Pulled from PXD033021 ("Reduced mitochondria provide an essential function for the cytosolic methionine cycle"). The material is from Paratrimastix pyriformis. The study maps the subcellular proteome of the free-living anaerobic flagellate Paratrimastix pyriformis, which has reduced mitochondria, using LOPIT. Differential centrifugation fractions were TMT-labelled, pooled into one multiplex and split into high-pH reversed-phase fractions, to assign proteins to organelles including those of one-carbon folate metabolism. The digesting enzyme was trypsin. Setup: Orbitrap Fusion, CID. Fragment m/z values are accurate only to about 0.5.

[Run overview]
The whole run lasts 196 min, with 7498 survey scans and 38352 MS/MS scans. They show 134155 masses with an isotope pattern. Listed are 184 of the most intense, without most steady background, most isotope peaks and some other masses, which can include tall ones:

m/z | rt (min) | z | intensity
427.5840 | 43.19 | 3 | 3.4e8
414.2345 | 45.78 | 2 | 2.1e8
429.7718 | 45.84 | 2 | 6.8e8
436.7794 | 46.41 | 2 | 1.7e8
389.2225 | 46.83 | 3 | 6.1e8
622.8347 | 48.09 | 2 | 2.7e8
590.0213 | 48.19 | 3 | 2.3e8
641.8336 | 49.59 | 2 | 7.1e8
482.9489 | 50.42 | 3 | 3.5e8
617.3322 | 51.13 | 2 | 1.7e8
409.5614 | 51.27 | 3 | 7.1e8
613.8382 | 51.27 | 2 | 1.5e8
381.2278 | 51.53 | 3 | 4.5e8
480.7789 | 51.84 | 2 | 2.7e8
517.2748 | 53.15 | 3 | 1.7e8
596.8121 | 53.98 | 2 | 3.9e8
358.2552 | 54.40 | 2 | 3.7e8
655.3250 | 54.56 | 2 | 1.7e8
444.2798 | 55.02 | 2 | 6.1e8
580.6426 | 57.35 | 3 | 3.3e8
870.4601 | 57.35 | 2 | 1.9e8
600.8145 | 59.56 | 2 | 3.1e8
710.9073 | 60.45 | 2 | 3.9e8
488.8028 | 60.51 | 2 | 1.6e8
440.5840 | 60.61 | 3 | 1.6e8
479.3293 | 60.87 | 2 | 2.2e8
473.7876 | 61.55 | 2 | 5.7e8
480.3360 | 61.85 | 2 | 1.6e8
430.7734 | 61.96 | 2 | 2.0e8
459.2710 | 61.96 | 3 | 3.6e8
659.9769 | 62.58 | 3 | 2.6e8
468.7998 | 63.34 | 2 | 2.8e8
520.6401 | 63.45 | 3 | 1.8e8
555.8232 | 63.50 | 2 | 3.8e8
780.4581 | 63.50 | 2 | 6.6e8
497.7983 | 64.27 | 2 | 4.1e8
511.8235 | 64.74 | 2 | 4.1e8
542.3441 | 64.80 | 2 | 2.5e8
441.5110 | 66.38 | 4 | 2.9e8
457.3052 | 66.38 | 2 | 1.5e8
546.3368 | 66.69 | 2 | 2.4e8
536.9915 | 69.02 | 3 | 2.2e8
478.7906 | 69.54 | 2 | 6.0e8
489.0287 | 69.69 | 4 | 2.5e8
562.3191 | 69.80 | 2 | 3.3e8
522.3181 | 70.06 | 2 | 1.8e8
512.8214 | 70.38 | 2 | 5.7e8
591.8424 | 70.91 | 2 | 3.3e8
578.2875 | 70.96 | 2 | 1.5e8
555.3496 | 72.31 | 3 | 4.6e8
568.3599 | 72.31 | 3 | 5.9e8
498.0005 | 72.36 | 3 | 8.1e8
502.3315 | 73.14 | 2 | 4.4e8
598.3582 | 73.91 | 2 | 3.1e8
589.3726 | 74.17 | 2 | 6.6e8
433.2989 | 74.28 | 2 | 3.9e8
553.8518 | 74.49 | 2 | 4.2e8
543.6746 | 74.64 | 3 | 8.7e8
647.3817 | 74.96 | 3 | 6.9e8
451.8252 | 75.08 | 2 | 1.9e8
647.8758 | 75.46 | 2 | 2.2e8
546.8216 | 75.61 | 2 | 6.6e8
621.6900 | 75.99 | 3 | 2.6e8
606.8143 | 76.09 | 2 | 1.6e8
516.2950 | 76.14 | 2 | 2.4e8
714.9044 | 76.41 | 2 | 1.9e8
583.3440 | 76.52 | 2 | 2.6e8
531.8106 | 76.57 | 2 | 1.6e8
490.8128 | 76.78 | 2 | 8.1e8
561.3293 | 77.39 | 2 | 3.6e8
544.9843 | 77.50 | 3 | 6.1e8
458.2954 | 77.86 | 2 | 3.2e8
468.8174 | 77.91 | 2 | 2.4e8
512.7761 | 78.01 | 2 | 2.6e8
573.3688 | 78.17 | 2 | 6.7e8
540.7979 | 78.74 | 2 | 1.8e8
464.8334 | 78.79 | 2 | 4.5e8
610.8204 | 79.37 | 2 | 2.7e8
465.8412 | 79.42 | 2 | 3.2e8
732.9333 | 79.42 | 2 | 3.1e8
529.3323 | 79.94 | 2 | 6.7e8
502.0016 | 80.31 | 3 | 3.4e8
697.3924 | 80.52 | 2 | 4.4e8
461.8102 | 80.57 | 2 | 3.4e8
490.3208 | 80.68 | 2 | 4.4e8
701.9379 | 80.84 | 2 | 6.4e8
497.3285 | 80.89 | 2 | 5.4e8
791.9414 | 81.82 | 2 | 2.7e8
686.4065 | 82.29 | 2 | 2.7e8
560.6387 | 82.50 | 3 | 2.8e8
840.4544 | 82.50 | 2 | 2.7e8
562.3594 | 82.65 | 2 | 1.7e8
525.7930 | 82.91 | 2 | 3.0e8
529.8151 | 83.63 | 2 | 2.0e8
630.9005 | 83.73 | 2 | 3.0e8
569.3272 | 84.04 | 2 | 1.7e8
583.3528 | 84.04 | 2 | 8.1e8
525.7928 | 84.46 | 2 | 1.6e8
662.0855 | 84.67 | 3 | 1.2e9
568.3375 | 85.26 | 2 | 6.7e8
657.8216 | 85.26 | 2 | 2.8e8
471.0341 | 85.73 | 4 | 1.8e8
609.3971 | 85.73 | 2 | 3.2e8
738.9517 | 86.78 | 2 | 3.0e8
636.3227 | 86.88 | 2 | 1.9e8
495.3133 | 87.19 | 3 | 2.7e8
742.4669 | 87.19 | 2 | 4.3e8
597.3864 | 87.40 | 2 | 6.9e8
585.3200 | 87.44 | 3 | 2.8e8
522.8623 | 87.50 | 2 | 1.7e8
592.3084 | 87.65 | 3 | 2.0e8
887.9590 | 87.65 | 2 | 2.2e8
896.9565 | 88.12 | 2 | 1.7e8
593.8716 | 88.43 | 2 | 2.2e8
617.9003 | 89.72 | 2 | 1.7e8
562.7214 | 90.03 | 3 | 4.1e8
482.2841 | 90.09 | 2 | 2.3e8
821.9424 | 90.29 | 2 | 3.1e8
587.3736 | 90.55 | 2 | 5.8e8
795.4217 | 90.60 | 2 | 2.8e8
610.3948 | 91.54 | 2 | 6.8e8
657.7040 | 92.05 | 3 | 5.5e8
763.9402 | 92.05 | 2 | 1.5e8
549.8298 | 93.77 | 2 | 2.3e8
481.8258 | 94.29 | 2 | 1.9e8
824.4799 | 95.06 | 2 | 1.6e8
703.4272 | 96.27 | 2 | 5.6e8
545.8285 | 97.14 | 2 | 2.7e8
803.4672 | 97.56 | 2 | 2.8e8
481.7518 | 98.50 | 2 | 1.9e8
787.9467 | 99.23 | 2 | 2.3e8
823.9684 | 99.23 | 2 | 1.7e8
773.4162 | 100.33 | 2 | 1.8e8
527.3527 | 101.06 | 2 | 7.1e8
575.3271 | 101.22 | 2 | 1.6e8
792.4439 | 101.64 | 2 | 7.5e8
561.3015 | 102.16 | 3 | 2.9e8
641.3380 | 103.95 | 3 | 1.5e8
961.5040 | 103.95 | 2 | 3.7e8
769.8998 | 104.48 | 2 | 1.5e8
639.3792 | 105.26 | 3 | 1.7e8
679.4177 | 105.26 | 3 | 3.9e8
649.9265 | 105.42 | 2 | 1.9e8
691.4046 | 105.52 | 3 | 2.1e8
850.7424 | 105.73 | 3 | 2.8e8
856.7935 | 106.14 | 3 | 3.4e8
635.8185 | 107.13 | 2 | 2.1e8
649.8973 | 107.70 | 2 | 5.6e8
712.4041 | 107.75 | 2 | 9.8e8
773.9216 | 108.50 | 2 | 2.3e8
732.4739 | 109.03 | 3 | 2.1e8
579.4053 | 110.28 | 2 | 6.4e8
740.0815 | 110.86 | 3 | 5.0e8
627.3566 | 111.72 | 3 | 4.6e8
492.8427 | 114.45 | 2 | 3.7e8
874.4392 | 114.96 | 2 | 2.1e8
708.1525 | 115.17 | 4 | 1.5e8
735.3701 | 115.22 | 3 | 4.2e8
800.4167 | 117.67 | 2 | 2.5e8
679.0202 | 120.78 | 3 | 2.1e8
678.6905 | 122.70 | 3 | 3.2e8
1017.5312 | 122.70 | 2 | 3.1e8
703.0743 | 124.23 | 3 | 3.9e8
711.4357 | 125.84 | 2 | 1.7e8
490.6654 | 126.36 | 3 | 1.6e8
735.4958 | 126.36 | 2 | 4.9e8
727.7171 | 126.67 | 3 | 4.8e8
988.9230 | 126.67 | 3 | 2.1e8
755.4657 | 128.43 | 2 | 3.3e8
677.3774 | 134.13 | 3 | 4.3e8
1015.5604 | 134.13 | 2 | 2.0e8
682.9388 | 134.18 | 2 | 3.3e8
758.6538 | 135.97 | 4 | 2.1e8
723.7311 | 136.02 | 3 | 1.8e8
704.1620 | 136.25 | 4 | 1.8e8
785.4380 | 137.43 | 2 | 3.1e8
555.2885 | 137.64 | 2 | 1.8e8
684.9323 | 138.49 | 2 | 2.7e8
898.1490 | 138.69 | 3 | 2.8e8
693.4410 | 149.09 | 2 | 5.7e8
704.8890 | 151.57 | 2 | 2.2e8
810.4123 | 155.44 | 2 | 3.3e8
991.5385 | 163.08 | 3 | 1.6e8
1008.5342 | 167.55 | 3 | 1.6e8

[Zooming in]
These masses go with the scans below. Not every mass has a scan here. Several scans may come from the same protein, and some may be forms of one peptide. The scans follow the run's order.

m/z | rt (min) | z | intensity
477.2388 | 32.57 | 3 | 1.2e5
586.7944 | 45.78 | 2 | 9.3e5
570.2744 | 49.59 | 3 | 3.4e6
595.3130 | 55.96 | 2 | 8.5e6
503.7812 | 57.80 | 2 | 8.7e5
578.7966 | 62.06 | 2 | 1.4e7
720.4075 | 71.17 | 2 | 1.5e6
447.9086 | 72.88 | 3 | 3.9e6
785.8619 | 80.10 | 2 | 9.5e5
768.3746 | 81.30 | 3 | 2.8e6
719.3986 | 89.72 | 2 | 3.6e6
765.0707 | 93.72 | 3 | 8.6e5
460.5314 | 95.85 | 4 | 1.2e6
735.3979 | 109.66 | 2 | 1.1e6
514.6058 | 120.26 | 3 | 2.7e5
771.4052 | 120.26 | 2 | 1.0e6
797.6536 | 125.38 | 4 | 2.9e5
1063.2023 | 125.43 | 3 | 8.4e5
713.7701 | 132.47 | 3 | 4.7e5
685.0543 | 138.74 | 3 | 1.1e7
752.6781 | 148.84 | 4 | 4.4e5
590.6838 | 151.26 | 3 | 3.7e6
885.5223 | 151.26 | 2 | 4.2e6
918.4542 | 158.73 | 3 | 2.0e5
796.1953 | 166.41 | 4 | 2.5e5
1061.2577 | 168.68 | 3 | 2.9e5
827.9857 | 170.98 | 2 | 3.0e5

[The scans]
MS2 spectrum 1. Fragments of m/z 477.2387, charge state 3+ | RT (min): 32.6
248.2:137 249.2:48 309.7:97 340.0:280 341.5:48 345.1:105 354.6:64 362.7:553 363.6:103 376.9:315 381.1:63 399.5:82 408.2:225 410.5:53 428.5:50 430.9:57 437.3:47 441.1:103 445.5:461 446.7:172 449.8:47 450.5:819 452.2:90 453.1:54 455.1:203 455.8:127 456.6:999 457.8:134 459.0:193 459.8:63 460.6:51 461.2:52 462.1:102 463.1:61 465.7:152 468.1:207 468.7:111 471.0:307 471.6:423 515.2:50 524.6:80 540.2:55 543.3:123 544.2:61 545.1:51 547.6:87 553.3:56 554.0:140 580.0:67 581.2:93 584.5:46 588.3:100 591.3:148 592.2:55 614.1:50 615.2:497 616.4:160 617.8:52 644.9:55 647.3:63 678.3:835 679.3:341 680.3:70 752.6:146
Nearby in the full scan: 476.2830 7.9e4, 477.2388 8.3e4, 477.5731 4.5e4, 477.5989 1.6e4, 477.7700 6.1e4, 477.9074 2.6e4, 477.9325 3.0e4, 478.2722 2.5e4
Top candidate: (tmt)-DAQAHPENYR
Certainty: 95%
From: 4-hydroxyphenylacetate decarboxylase-activating enzyme fusion protein (PAPYR_2001, A0ABQ8UUK9)
Annotated peaks: y5²⁺ 340.0, b1 345.1, y9³⁺ 362.7, b5²⁺ 376.9, y6²⁺ 408.2, y3 452.2, p-H2O³⁺ 471.6, y9²⁺ 543.3, y4 581.2, b4 615.2, b4 13C 616.4, y5 678.3, y5 13C 679.3

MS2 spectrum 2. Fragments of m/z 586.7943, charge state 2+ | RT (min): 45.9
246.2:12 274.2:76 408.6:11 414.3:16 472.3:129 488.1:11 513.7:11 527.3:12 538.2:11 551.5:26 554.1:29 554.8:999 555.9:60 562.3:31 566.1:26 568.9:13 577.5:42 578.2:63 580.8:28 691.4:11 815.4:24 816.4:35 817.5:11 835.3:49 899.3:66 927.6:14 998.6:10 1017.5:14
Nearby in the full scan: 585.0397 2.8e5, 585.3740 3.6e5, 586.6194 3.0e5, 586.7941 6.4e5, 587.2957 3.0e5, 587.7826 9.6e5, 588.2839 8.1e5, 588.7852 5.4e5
Top candidate: (tmt)-YTM(ox)EEVR
Certainty: 90%
From: 4-hydroxyphenylacetate decarboxylase-activating enzyme fusion protein (PAPYR_2001, A0ABQ8UUK9)
Annotated peaks: y2 274.2, b5 899.3

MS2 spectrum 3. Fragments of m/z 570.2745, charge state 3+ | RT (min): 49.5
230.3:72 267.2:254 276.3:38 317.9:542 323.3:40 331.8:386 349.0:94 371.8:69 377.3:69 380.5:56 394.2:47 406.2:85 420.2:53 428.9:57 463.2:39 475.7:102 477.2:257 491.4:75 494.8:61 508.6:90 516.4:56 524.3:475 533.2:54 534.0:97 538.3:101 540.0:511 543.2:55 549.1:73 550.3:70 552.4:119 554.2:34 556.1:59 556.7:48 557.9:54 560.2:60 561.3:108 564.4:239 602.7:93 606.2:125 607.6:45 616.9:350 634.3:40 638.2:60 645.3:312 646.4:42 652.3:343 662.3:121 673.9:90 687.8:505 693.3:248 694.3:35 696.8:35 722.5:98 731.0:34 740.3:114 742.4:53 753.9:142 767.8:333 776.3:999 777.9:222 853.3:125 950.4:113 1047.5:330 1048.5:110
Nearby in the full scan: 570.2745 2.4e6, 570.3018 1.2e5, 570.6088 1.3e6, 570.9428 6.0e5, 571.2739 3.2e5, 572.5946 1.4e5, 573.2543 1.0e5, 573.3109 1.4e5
Top candidate: (tmt)-FREPPC(cam)SEAAC(cam)R
Certainty: 99%
From: Ion-transporting P-type ATPase (PAPYR_2775, A0ABQ8UP26)
Annotated peaks: b2²⁺ 267.2, b3²⁺ 331.8, b1 377.3, y3 406.2, b5²⁺ 428.9, y8²⁺ 475.7, y4 477.2, b6²⁺ 508.6, b2-NH3 516.4, y9²⁺ 524.3, b2 533.2, b7²⁺ 552.4, p-H2O³⁺ 564.4, y5 606.2, b8²⁺ 616.9, a3 634.3, b3-NH3 645.3, b3-NH3 13C 646.4, b9²⁺ 652.3, b3 662.3, b10²⁺ 687.8, y6 693.3, y6 13C 694.3, b4-NH3 742.4, b11²⁺ 767.8, y7 853.3, y8 950.4, y9 1047.5, y9 13C 1048.5

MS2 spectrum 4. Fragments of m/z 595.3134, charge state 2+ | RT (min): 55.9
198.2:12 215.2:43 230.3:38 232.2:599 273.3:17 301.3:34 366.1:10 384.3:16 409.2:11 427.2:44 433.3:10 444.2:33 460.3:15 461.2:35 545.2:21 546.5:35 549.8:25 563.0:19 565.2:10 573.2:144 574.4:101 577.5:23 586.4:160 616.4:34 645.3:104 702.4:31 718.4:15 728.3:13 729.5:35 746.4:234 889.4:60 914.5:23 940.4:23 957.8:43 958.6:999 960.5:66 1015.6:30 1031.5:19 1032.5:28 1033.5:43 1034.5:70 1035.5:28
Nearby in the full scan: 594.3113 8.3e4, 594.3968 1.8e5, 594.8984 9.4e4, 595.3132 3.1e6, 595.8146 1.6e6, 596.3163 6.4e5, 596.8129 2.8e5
Top candidate: (tmt)-AC(cam)LATPDGR
Certainty: 99%
From: 4-hydroxyphenylacetate decarboxylase-activating enzyme fusion protein (PAPYR_2001, A0ABQ8UUK9)
Annotated peaks: y2-NH3 215.2, y2 232.2, a1 273.3, b1 301.3, y4-NH3 427.2, a2 433.3, y4 444.2, b2 461.2, y5 545.2, b3 574.4, p-H2O²⁺ 586.4, y6 616.4, b4 645.3, y7 729.5, b5 746.4, y8 889.4, b7-H2O 940.4, b7 958.6, b8 1015.6

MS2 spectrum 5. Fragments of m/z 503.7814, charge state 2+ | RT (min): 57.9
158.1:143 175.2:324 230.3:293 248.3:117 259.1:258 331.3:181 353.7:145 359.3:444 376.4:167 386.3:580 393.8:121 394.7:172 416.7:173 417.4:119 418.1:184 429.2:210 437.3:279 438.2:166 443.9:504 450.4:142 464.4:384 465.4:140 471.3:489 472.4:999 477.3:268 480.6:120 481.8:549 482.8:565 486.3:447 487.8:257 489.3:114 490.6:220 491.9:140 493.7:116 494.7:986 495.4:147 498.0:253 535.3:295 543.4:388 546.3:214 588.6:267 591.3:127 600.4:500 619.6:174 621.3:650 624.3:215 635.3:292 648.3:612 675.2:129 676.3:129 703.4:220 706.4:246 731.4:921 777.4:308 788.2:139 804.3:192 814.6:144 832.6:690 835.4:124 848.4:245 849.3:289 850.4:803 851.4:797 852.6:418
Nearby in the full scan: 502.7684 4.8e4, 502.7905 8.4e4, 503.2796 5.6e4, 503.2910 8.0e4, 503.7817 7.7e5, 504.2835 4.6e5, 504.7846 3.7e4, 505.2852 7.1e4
Top candidate: (tmt)-ELAGMTR
Certainty: 99%
From: 5'-3' exoribonuclease 1 (PAPYR_3247, A0ABQ8UN46)
Annotated peaks: y1-NH3 158.1, y1 175.2, y2-NH3 or y5-H2O²⁺ 259.1, a1 331.3, b1 359.3, y4 464.4, y4 13C 465.4, b2 472.4, p-H2O²⁺ 494.7, y5 535.3, b3 543.4, b4 600.4, y6 648.3, b5 731.4, b6 832.6

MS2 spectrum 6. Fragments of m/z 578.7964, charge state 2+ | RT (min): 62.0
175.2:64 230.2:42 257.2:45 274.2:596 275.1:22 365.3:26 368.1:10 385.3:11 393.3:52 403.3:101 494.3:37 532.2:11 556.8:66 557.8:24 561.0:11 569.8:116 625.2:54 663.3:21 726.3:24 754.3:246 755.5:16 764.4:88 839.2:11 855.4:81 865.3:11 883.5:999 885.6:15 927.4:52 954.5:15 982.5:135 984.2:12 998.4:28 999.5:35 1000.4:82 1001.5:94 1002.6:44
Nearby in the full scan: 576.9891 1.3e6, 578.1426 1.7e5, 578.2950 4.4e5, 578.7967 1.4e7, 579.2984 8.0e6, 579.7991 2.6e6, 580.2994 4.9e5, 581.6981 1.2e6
Top candidate: (tmt)-YTMEEVR
Certainty: 99%
From: 4-hydroxyphenylacetate decarboxylase-activating enzyme fusion protein (PAPYR_2001, A0ABQ8UUK9)
Annotated peaks: y1 175.2, y2-NH3 257.2, y2 274.2, a1 365.3, b1 393.3, y3 403.3, b2 494.3, p-H2O²⁺ 569.8, b3 625.2, y5 663.3, b4 754.3, b4 13C 755.5, y6 764.4, a5 855.4, b5 883.5, b6 982.5

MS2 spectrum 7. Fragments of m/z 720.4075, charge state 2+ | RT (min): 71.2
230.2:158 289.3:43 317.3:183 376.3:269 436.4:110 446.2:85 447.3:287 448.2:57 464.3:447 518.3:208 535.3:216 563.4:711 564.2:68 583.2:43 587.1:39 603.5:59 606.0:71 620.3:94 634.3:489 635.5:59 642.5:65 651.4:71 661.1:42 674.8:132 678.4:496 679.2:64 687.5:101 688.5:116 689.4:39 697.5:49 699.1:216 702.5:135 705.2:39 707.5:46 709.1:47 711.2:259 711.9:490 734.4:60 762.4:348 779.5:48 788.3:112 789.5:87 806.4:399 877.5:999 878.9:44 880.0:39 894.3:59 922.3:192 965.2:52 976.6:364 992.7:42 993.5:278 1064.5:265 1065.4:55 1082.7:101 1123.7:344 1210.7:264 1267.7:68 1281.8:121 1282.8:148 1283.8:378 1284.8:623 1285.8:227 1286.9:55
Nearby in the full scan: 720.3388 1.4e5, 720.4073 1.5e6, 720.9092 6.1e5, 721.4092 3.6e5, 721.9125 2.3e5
Top candidate: (tmt)-SFVAQC(cam)AAK(tmt)
Certainty: 99%
From: 4-hydroxyphenylacetate decarboxylase-activating enzyme fusion protein (PAPYR_2001, A0ABQ8UUK9)
Annotated peaks: a1 289.3, b1 317.3, y1 376.3, a2 436.4, b2-H2O 446.2, y2 447.3, y2 13C 448.2, b2 464.3, y3 518.3, a3 535.3, b3 563.4, b3 13C 564.2, b4 634.3, b4 13C 635.5, y4 678.4, y4 13C 679.2, p-H2O²⁺ 711.2, a5 734.4, b5 762.4, y5 806.4, y6 877.5, b6 922.3, y7 976.6, b7 993.5, b8 1064.5, b8 13C 1065.4, y8 1123.7

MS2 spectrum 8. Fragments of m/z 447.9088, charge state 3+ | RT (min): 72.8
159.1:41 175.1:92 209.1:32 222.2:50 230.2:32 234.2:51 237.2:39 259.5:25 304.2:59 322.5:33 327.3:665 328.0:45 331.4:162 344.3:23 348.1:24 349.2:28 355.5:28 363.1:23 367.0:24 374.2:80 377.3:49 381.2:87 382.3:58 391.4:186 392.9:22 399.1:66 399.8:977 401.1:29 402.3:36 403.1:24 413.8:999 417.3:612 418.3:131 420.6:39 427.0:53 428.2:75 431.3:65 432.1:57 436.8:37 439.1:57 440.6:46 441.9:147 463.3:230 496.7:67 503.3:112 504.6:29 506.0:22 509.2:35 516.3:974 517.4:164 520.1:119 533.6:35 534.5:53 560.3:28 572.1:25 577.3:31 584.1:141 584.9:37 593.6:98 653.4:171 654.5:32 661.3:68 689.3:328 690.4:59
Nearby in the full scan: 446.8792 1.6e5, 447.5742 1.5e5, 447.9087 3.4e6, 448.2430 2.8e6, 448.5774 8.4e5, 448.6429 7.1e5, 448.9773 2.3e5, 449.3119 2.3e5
Top candidate: (tmt)-TDGWHVLER
Certainty: 99%
From: 4-hydroxyphenylacetate decarboxylase-activating enzyme fusion protein (PAPYR_2001, A0ABQ8UUK9)
Annotated peaks: imm. W 159.1, y1 175.1, y2 304.2, y5²⁺ 327.3, b5²⁺ 413.8, y3 417.3, b2-H2O 428.2, p-H2O³⁺ 441.9, b6²⁺ 463.3, b3 503.3, y4 516.3, y4 13C 517.4, b7²⁺ 520.1, b8²⁺ 584.1, y5 653.4, y5 13C 654.5, b4 689.3, b4 13C 690.4

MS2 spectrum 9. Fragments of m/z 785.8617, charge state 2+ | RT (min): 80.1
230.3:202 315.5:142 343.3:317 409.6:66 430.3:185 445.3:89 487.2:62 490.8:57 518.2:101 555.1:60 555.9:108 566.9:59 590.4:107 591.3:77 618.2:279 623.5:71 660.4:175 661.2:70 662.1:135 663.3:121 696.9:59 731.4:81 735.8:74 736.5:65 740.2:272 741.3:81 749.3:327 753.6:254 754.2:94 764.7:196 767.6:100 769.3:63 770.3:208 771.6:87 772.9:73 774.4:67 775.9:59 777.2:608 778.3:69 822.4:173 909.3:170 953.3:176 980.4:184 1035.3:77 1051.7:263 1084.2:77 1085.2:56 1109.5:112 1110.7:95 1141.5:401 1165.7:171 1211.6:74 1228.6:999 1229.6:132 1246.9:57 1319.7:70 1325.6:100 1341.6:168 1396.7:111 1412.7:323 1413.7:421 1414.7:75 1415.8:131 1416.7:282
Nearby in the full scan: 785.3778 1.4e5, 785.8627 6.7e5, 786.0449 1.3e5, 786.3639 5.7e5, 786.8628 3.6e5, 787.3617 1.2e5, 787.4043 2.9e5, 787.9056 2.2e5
Top candidate: (tmt)-ISGMMC(cam)AANC(cam)AR
Certainty: 99%
From: Ion-transporting P-type ATPase (PAPYR_2775, A0ABQ8UP26)
Annotated peaks: b1 343.3, b2 430.3, b3 487.2, a4 590.4, b4 618.2, y6 662.1, b5-H2O 731.4, b5 749.3, p-H2O²⁺ 777.2, y7 822.4, b6 909.3, y8 953.3, b7 980.4, b8 1051.7, y9 1084.2, y9 13C 1085.2, y10 1141.5, b9 1165.7, y11-NH3 1211.6, y11 1228.6, y11 13C 1229.6, b10 1325.6, b11 1396.7

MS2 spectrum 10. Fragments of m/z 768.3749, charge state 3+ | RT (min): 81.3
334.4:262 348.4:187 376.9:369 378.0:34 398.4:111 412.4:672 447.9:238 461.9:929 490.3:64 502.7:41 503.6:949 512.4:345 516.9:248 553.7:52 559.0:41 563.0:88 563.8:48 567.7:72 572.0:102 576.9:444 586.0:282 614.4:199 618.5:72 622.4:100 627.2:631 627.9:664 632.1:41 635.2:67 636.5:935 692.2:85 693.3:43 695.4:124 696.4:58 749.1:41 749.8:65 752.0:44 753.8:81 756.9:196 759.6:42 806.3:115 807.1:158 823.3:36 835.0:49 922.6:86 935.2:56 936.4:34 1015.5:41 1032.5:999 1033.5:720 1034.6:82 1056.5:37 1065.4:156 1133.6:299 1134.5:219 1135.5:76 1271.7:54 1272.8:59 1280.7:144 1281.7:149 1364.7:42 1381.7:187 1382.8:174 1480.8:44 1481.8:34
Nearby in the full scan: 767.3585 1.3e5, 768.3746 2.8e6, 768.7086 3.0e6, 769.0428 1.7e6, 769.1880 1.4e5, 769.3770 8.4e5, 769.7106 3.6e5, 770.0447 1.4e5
Top candidate: (tmt)-AC(cam)PHGAVTFTPENGPTFDR
Certainty: 99%
From: 4-hydroxyphenylacetate decarboxylase-activating enzyme fusion protein (PAPYR_2001, A0ABQ8UUK9)
Annotated peaks: b4²⁺ 348.4, b5²⁺ 376.9, b6²⁺ 412.4, b7²⁺ 461.9, b8²⁺ 512.4, y9²⁺ 516.9, y10²⁺ 567.7, b9-H2O²⁺ or y16-H2O³⁺ 576.9, b9²⁺ 586.0, y5 635.2, b10²⁺ 636.5, b4 695.4, b4 13C 696.4, y7 or b13²⁺ 806.3, b6 823.3, b14²⁺ 835.0, b7 922.6, y9 1032.5, y9 13C 1033.5, b18²⁺ 1065.4, y10 1133.6, y10 13C 1134.5, b10 1271.7, y11 1280.7, y12-NH3 1364.7, y12 1381.7, y12 13C 1382.8, y13 1480.8, y13 13C 1481.8

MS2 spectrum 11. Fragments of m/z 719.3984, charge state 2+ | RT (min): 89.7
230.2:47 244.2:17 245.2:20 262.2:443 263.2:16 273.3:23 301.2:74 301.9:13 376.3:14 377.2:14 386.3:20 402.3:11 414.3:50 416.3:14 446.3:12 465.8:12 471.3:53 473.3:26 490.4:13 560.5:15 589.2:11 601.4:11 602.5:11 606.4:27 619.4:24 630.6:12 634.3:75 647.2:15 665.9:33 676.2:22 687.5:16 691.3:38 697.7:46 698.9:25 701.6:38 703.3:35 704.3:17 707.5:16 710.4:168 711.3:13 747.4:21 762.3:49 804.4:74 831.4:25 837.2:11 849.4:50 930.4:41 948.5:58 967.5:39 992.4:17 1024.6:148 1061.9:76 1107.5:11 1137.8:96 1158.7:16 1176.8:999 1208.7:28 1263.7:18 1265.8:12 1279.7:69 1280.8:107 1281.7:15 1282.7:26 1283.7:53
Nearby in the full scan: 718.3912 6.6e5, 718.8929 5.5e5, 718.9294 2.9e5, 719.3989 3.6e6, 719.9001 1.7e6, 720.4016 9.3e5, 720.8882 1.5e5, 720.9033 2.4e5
Top candidate: (tmt)-ALGYGASVIDSR
Certainty: 99%
From: Ion-transporting P-type ATPase (PAPYR_2775, A0ABQ8UP26)
Annotated peaks: y2 262.2, a1 273.3, b1 301.2, b2 414.3, b3 471.3, y4-NH3 473.3, a4 606.4, b4 634.3, y6 676.2, b5 691.3, p-H2O²⁺ 710.4, y7 747.4, b6 762.3, y8 804.4, b7-H2O 831.4, b7 849.4, b8-H2O 930.4, b8 948.5, y9 967.5, y10 1024.6, b10 1176.8

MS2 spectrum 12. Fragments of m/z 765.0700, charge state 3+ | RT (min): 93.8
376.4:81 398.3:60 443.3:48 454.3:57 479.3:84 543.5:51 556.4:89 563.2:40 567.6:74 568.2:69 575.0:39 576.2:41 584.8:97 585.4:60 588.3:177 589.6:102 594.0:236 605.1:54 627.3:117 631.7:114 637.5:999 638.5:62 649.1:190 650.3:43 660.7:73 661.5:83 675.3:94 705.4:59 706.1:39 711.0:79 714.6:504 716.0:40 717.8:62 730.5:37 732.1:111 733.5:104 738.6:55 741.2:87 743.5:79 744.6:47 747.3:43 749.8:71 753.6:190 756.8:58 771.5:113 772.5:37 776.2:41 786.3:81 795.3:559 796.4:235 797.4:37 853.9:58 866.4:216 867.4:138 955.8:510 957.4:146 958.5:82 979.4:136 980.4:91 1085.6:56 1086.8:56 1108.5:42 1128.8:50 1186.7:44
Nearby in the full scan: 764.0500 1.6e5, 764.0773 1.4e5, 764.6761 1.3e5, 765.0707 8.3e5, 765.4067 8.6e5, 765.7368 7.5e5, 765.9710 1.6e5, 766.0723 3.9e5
Top candidate: (tmt)-AAALASGWQTQLAPEDHAAR
Certainty: 99%
From: Ion-transporting P-type ATPase (PAPYR_2775, A0ABQ8UP26)
Annotated peaks: b3 443.3, y4 454.3, b8²⁺ 479.3, b4 556.4, b10-H2O²⁺ 584.8, b10²⁺ 594.0, b5 627.3, b11-H2O²⁺ 649.1, b12²⁺ 714.6, b13²⁺ 749.8, b7 771.5, b7 13C 772.5, y7 795.3, y7 13C 796.4, y8 866.4, y8 13C 867.4, b8 957.4, b8 13C 958.5, y9 979.4, y9 13C 980.4, b9 1085.6, b10 1186.7

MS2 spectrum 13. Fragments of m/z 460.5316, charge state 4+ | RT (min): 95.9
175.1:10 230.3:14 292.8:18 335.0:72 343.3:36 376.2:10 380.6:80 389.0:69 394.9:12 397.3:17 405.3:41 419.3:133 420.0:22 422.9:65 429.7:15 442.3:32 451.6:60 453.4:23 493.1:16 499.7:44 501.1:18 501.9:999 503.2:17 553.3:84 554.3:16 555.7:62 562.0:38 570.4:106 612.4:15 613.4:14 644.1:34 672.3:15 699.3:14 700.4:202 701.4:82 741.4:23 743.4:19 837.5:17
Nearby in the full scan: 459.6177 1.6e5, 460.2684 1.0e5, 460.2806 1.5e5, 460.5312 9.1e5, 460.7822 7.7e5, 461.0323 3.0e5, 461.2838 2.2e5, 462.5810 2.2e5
Top candidate: (tmt)-LPIFHPEK(tmt)PFR
Certainty: 99%
From: 5'-3' exoribonuclease 1 (PAPYR_3247, A0ABQ8UN46)
Annotated peaks: y6³⁺ 335.0, b1 343.3, y7³⁺ 380.6, y4²⁺ 389.0, y3 or b5²⁺ 419.3, y5²⁺ 453.4, y10³⁺ 499.7, y6²⁺ 501.9, b3 553.3, b3 13C 554.3, y7²⁺ 570.4, y8²⁺ 644.1, b4 or y9²⁺ 700.4

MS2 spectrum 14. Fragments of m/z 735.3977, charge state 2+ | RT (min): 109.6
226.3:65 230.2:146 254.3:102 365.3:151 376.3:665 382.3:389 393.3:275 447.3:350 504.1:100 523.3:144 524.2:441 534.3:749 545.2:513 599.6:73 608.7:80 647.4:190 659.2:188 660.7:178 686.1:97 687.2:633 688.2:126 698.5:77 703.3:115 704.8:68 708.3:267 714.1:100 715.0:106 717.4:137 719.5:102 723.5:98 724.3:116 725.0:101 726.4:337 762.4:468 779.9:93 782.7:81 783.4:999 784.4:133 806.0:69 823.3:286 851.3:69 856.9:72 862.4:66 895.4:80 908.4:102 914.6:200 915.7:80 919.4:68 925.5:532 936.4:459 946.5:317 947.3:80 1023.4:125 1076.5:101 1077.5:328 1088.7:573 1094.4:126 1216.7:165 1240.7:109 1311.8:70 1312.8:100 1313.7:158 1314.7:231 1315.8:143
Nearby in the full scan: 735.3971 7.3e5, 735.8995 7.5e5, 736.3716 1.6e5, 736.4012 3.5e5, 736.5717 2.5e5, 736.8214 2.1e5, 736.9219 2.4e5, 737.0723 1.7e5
Top candidate: (tmt)-YMYPYFK(tmt)
Certainty: 99%
From: 4-hydroxyphenylacetate decarboxylase-activating enzyme fusion protein (PAPYR_2001, A0ABQ8UUK9)
Annotated peaks: a1 365.3, y1 376.3, b1 393.3, y2 523.3, b2 524.2, a3 659.2, b3 687.2, b3 13C 688.2, p-H2O²⁺ 726.4, y4 783.4, a5 919.4, y5 946.5, y5 13C 947.3, b6-H2O 1076.5, y6 1077.5, b6 1094.4

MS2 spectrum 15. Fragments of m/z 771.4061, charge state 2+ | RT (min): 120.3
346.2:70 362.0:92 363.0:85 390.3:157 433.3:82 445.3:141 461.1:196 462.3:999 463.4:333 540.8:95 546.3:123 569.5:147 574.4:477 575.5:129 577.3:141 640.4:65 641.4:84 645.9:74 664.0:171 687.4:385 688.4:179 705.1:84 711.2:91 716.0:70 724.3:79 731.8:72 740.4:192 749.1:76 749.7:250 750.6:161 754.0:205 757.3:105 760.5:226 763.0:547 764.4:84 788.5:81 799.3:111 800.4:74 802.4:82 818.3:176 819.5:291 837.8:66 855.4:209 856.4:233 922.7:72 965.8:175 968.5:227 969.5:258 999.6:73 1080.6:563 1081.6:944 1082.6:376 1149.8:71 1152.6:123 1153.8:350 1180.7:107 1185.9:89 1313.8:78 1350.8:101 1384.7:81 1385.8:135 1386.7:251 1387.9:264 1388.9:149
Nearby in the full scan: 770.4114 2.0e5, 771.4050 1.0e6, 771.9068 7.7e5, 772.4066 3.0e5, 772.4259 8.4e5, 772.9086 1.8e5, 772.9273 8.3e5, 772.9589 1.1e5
Top candidate: (tmt)-C(cam)AIIMFDVTSR
Certainty: 99%
From: GTP-binding nuclear protein (PAPYR_169, A0ABQ8UYU6)
Annotated peaks: y3-NH3 346.2, b1 390.3, a2 433.3, y4-NH3 445.3, b2 461.1, y4 462.3, y4 13C 463.4, a3 546.3, b3 574.4, b3 13C 575.5, y5 577.3, b4 687.4, b4 13C 688.4, y6 724.3, b5 818.3, y7 855.4, y8 968.5, b7 1080.6, y9 1081.6, y9 13C 1082.6, y10 1152.6

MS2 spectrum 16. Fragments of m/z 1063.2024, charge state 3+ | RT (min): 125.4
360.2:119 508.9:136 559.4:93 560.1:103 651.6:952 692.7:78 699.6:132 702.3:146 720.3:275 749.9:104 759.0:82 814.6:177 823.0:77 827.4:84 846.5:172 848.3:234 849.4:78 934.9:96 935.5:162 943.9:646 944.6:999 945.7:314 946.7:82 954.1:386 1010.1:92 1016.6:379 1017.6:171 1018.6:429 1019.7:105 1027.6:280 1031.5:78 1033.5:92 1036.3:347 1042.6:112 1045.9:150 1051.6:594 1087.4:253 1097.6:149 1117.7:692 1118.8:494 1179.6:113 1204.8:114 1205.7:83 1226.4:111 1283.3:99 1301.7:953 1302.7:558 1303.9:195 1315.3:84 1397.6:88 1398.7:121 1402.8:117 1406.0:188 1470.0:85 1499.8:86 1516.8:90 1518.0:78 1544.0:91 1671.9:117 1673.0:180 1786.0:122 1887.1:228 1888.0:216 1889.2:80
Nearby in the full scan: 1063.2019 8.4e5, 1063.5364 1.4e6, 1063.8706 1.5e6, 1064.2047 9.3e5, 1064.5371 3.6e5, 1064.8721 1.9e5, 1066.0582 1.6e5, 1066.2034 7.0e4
Top candidate: (tmt)-YPDLGAVATPTDLQNTPGEGLQC(cam)TVQGR
Certainty: 99%
From: Ion-transporting P-type ATPase (PAPYR_2775, A0ABQ8UP26)
Annotated peaks: y3 360.2, b8²⁺ 508.9, y12²⁺ 651.6, y6-H2O or y13²⁺ 702.3, y6 720.3, y14-H2O²⁺ 749.9, y14²⁺ 759.0, y15²⁺ 823.0, b14-H2O²⁺ 827.4, b6 846.5, y7 848.3, y7 13C 849.4, b16²⁺ 943.9, b8 1016.6, b8 13C 1017.6, y9 1018.6, y9 13C 1019.7, y19²⁺ 1036.3, b9 1117.7, b9 13C 1118.8, y11 1204.8, y11 13C 1205.7, y25-H2O²⁺ 1283.3, y12 1301.7, y12 13C 1302.7, y13 1402.8, b25-H2O²⁺ 1406.0, b26-H2O²⁺ 1470.0, y14-NH3 1499.8, y14 1516.8, y14 13C 1518.0, b13 1544.0, b14 1671.9, b15 1786.0, b16 1887.1, b16 13C 1888.0

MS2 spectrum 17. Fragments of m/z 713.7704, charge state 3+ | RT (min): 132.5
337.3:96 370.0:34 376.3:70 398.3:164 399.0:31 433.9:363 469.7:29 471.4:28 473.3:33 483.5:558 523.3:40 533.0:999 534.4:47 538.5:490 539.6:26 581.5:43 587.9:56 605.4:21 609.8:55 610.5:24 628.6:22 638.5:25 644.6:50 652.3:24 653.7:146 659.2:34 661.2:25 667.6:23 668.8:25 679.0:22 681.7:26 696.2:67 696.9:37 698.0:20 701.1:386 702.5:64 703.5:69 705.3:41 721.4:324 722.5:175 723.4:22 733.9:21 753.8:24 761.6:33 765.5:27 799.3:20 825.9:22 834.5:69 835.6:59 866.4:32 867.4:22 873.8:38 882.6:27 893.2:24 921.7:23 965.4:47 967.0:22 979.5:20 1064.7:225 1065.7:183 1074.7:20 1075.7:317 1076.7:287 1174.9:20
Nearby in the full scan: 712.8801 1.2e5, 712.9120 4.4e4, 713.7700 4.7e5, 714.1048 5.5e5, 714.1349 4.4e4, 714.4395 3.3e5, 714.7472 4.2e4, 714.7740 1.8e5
Top candidate: (tmt)-VAAPVAGAVVPGSLPTFK(tmt)
Certainty: 99%
From: GTP-binding nuclear protein (PAPYR_169, A0ABQ8UYU6)
Annotated peaks: y1 376.3, b7²⁺ 398.3, b8²⁺ 433.9, b3 471.4, b9²⁺ 483.5, y2 523.3, b10²⁺ 533.0, y8²⁺ 538.5, b11²⁺ 581.5, y9²⁺ 587.9, b13²⁺ 653.7, b5 667.6, b14-H2O²⁺ or y12²⁺ 701.1, y4-H2O 703.5, y4 721.4, y4 13C 722.5, y5 834.5, b17²⁺ 882.6, y6 921.7, b10 1064.7, b10 13C 1065.7, y8 1075.7

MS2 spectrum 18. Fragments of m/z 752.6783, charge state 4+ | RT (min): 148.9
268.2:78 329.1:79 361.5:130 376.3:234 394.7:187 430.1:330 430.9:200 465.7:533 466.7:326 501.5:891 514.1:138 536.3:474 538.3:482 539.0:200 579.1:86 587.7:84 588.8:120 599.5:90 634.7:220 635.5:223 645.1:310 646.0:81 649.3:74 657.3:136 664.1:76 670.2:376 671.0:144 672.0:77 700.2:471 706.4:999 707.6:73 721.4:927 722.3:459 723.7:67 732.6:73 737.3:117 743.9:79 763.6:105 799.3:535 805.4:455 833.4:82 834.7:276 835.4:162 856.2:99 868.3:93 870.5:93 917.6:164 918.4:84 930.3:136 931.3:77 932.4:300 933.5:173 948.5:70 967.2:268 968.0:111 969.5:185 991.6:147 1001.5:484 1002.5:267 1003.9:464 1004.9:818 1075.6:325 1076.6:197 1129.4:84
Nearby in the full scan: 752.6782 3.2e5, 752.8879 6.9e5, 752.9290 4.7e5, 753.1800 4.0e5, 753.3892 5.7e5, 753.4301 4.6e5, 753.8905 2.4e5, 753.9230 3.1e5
Relative to scan 17, the neutral mass is about 868.39 Da heavier. Shared peaks include that scan's y1, y4, y5 and y8. Moved by the same mass, divided by the ion's charge: that scan's b9²⁺ to 917.6 (b18²⁺ here), b10²⁺ to 967.2 (b19²⁺ here).
Top candidate: (tmt)-AMPQMAAAPVAAPVAGAVVPGSLPTFK(tmt)
Certainty: 90%
From: GTP-binding nuclear protein (PAPYR_169, A0ABQ8UYU6)
Annotated peaks: b4²⁺ 329.1, y4²⁺ 361.5, y1 376.3, b10²⁺ 599.5, b4 657.3, y4 721.4, y4 13C 722.3, y13²⁺ 737.3, y5 834.7, y16²⁺ 870.5, b18²⁺ 917.6, b19²⁺ 967.2, b8 1001.5, b8 13C 1002.5, y19²⁺ 1003.9, y8 1075.6, y8 13C 1076.6

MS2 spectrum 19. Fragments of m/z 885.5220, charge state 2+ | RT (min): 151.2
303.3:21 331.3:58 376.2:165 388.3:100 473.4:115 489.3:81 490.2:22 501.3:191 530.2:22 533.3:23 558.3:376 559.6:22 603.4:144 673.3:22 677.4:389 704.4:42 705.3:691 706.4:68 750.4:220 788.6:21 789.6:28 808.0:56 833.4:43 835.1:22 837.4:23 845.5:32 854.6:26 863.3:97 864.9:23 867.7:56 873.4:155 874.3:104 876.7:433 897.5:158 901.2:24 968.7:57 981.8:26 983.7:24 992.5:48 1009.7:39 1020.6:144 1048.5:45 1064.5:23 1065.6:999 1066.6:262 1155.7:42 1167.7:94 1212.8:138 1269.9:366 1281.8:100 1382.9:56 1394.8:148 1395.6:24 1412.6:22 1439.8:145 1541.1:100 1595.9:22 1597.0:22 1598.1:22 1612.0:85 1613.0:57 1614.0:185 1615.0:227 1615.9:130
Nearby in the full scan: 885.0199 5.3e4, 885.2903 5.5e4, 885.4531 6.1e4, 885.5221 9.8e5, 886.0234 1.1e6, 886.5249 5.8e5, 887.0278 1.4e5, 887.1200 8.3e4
Top candidate: (tmt)-TGLGFPAFFNLK(tmt)
Certainty: 99%
From: 4-hydroxyphenylacetate decarboxylase-activating enzyme fusion protein (PAPYR_2001, A0ABQ8UUK9)
Annotated peaks: a1 303.3, b1 331.3, y1 376.2, b2 388.3, a3 473.4, y2 489.3, y2 13C 490.2, b3 501.3, y7²⁺ 533.3, b4 558.3, y3 603.4, a5 677.4, b5 705.3, b5 13C 706.4, y4 750.4, a7 845.5, b7 873.4, b7 13C 874.3, p-H2O²⁺ 876.7, y5 897.5, y6 968.7, a8 992.5, b8 1020.6, y7-NH3 1048.5, y7 1065.6, y7 13C 1066.6, b9 1167.7, y8 1212.8, y9 1269.9, b10 1281.8, y10 1382.9, b11 1394.8, y11 1439.8

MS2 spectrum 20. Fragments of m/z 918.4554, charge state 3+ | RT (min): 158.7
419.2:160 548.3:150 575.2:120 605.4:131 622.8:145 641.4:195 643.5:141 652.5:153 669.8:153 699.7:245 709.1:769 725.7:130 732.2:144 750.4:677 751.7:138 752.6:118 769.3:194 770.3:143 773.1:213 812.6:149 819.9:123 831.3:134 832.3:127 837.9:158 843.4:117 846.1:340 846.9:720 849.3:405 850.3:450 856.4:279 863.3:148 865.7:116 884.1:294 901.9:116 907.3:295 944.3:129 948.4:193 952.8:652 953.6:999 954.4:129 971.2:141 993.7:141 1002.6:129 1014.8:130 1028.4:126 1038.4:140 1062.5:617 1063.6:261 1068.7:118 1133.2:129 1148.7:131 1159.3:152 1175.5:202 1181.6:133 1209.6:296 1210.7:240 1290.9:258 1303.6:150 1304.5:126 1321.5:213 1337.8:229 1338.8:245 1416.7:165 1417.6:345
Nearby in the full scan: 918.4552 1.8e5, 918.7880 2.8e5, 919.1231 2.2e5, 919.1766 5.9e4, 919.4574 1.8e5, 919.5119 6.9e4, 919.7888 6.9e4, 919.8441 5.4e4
Top candidate: (tmt)-TYFQSN(deam)GFQIQFNVVDSEMLR
Certainty: 95%
From: 4-hydroxyphenylacetate decarboxylase-activating enzyme fusion protein (PAPYR_2001, A0ABQ8UUK9)
Annotated peaks: y3 419.2, y4 548.3, y10²⁺ 605.4, b3 641.4, y11²⁺ 669.8, b10²⁺ 709.1, y12²⁺ 725.7, y6 750.4, b4 769.3, b11²⁺ 773.1, y7-H2O 831.3, b12²⁺ 846.9, y7 849.3, b5 856.4, y14²⁺ 863.3, y8 948.4, b14²⁺ 952.8, b15²⁺ 1002.6, b7 1028.4, y9 1062.5, y9 13C 1063.6, b18-H2O²⁺ 1159.3, b8 1175.5, y10 1209.6, y10 13C 1210.7, b9 1303.6, b9 13C 1304.5, y11 1337.8, b10 1416.7

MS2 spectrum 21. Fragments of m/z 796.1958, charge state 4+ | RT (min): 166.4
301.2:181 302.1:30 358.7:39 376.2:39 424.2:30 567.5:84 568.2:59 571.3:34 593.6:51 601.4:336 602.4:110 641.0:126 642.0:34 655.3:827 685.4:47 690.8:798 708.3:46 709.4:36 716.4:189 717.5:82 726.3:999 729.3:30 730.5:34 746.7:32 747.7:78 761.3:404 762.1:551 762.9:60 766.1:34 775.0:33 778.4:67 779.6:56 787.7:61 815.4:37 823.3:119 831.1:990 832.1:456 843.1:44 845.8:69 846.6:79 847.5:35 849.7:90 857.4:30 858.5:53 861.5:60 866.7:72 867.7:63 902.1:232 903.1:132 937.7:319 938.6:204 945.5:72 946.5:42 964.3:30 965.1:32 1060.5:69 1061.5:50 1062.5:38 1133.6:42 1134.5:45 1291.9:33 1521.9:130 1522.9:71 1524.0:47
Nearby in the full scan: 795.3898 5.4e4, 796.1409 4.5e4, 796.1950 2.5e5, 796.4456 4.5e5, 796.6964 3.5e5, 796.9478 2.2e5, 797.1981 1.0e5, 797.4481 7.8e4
Top candidate: (tmt)-LIGDNN(deam)LYFVAAPALAPPEVAVDPQK(tmt)
Certainty: 45%
Could also be: (tmt)-LIGDN(deam)NLYFVAAPALAPPEVAVDPQK(tmt) (prob. 40%); something unlisted (prob. 15%)
From: GTP-binding nuclear protein (PAPYR_169, A0ABQ8UYU6)
Annotated peaks (first sequence): y3²⁺ 301.2, y4²⁺ 358.7, y1 376.2, b8²⁺ 567.5, y3 601.4, y3 13C 602.4, b9²⁺ 641.0, y10²⁺ 655.3, y11²⁺ or b10²⁺ 690.8, y4 716.4, y4 13C 717.5, b12²⁺ 761.3, y5 815.4, y14²⁺ 831.1, y15²⁺ 866.7, y16²⁺ or b15²⁺ 902.1, b16²⁺ 937.7, b8 1133.6, b12 1521.9, b12 13C 1522.9

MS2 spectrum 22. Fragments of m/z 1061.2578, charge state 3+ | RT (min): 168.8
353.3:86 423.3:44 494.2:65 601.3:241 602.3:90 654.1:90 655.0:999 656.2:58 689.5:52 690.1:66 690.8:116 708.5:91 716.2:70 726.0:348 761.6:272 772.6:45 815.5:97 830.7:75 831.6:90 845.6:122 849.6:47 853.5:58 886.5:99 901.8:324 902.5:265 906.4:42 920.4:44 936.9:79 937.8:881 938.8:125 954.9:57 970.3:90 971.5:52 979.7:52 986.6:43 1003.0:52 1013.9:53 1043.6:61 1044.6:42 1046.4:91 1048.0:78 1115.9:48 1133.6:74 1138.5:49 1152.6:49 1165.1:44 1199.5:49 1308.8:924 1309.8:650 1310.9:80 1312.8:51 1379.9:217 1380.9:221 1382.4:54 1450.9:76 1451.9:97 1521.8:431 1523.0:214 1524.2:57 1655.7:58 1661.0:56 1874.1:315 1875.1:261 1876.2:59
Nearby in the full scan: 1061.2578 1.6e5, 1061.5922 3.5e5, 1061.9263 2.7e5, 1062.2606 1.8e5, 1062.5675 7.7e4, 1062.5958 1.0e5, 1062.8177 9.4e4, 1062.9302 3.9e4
Top candidate: (tmt)-LIGDNN(deam)LYFVAAPALAPPEVAVDPQK(tmt)
Certainty: 45%
Could also be: (tmt)-LIGDN(deam)NLYFVAAPALAPPEVAVDPQK(tmt) (prob. 40%); something unlisted (prob. 15%)
From: GTP-binding nuclear protein (PAPYR_169, A0ABQ8UYU6)
Annotated peaks (first sequence): y3 601.3, y3 13C 602.3, y10²⁺ 655.0, y11²⁺ or b10²⁺ 690.8, b11²⁺ 726.0, b12²⁺ 761.6, y5 815.5, b14²⁺ 845.6, y6 886.5, y16²⁺ or b15²⁺ 901.8, b16²⁺ 937.8, b8 1133.6, y10 1308.8, y10 13C 1309.8, y11 1379.9, y11 13C 1380.9, b11 1450.9, b12 1521.8, b12 13C 1523.0, y14 1661.0, b16 1874.1, b16 13C 1875.1

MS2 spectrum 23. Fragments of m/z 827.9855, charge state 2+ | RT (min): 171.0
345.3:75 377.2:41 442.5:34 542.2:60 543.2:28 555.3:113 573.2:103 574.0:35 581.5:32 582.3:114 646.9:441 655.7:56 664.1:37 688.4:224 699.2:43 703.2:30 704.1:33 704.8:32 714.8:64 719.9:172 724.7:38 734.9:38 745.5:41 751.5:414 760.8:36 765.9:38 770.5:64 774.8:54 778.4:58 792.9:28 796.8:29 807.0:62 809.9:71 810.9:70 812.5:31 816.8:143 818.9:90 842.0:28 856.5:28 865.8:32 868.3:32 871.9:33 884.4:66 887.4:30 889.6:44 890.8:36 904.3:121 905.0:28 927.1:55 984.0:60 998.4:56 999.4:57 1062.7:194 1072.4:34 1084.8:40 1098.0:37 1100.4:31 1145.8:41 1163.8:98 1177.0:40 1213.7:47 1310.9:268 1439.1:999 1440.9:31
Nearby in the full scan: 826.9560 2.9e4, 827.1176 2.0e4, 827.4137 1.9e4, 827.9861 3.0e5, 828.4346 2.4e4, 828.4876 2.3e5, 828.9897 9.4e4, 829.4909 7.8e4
Top candidate: (tmt)-VLLPVPDVTFQPT
Certainty: 99%
From: CCR4-NOT transcription complex subunit 10 (PAPYR_8443, A0ABQ8UF71)
Annotated peaks: y3 345.3, b2 442.5, b3 555.3, b5 751.5, p-H2O²⁺ 818.9, y8-NH3 887.4, y8 904.3, b8 1062.7, b9-H2O 1145.8, b9 1163.8, y11 1213.7, b10 1310.9, b11 1439.1

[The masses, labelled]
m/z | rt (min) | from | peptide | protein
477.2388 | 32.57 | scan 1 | (tmt)-DAQAHPENYR | 4-hydroxyphenylacetate decarboxylase-activating enzyme fusion protein (A0ABQ8UUK9)
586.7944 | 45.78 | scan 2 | (tmt)-YTM(ox)EEVR | 4-hydroxyphenylacetate decarboxylase-activating enzyme fusion protein (A0ABQ8UUK9)
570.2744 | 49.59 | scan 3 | (tmt)-FREPPC(cam)SEAAC(cam)R | Ion-transporting P-type ATPase (A0ABQ8UP26)
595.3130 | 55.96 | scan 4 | (tmt)-AC(cam)LATPDGR | 4-hydroxyphenylacetate decarboxylase-activating enzyme fusion protein (A0ABQ8UUK9)
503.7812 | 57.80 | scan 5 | (tmt)-ELAGMTR | 5'-3' exoribonuclease 1 (A0ABQ8UN46)
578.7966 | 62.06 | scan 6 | (tmt)-YTMEEVR | 4-hydroxyphenylacetate decarboxylase-activating enzyme fusion protein (A0ABQ8UUK9)
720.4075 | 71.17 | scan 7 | (tmt)-SFVAQC(cam)AAK(tmt) | 4-hydroxyphenylacetate decarboxylase-activating enzyme fusion protein (A0ABQ8UUK9)
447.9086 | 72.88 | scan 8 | (tmt)-TDGWHVLER | 4-hydroxyphenylacetate decarboxylase-activating enzyme fusion protein (A0ABQ8UUK9)
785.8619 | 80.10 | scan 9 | (tmt)-ISGMMC(cam)AANC(cam)AR | Ion-transporting P-type ATPase (A0ABQ8UP26)
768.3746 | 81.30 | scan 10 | (tmt)-AC(cam)PHGAVTFTPENGPTFDR | 4-hydroxyphenylacetate decarboxylase-activating enzyme fusion protein (A0ABQ8UUK9)
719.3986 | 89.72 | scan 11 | (tmt)-ALGYGASVIDSR | Ion-transporting P-type ATPase (A0ABQ8UP26)
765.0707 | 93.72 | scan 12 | (tmt)-AAALASGWQTQLAPEDHAAR | Ion-transporting P-type ATPase (A0ABQ8UP26)
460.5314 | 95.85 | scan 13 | (tmt)-LPIFHPEK(tmt)PFR | 5'-3' exoribonuclease 1 (A0ABQ8UN46)
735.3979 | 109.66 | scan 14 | (tmt)-YMYPYFK(tmt) | 4-hydroxyphenylacetate decarboxylase-activating enzyme fusion protein (A0ABQ8UUK9)
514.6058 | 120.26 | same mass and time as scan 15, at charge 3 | (tmt)-C(cam)AIIMFDVTSR | GTP-binding nuclear protein (A0ABQ8UYU6)
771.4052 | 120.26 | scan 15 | (tmt)-C(cam)AIIMFDVTSR | GTP-binding nuclear protein (A0ABQ8UYU6)
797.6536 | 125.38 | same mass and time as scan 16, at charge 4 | (tmt)-YPDLGAVATPTDLQNTPGEGLQC(cam)TVQGR | Ion-transporting P-type ATPase (A0ABQ8UP26)
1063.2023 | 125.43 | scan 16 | (tmt)-YPDLGAVATPTDLQNTPGEGLQC(cam)TVQGR | Ion-transporting P-type ATPase (A0ABQ8UP26)
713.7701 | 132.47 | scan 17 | (tmt)-VAAPVAGAVVPGSLPTFK(tmt) | GTP-binding nuclear protein (A0ABQ8UYU6)
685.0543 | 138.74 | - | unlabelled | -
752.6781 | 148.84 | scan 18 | (tmt)-AMPQMAAAPVAAPVAGAVVPGSLPTFK(tmt) | GTP-binding nuclear protein (A0ABQ8UYU6)
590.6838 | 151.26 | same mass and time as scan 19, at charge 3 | (tmt)-TGLGFPAFFNLK(tmt) | 4-hydroxyphenylacetate decarboxylase-activating enzyme fusion protein (A0ABQ8UUK9)
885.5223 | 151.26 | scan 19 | (tmt)-TGLGFPAFFNLK(tmt) | 4-hydroxyphenylacetate decarboxylase-activating enzyme fusion protein (A0ABQ8UUK9)
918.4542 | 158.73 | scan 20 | (tmt)-TYFQSN(deam)GFQIQFNVVDSEMLR | 4-hydroxyphenylacetate decarboxylase-activating enzyme fusion protein (A0ABQ8UUK9)
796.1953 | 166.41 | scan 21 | (tmt)-LIGDNN(deam)LYFVAAPALAPPEVAVDPQK(tmt) (site uncertain) | GTP-binding nuclear protein (A0ABQ8UYU6)
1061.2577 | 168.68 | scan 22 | (tmt)-LIGDNN(deam)LYFVAAPALAPPEVAVDPQK(tmt) (site uncertain) | GTP-binding nuclear protein (A0ABQ8UYU6)
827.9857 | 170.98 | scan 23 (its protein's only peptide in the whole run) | (tmt)-VLLPVPDVTFQPT | CCR4-NOT transcription complex subunit 10 (A0ABQ8UF71) (rests on one peptide)

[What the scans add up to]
- Scans 1, 2, 4, 6, 7, 8, 10, 14, 19 and 20: 9 peptides of 4-hydroxyphenylacetate decarboxylase-activating enzyme fusion protein (PAPYR_2001, A0ABQ8UUK9). These scans cover residues 24-32, 306-312, 415-426, 589-595, 667-675, 741-771, 900-918 and 986-994 of its 1169 residues.
- Scans 3, 9, 11, 12 and 16: 5 peptides of Ion-transporting P-type ATPase (PAPYR_2775, A0ABQ8UP26). These scans cover residues 54-65, 93-104, 506-517, 579-598 and 1125-1152 of its 1404 residues.
- Scans 5 and 13: 2 peptides of 5'-3' exoribonuclease 1 (PAPYR_3247, A0ABQ8UN46). These scans cover residues 286-292 and 916-926 of its 1953 residues.
- Scans 15, 17, 18, 21 and 22: 4 peptides of GTP-binding nuclear protein (PAPYR_169, A0ABQ8UYU6). These scans cover residues 10-36, 109-119 and 192-217 of its 241 residues.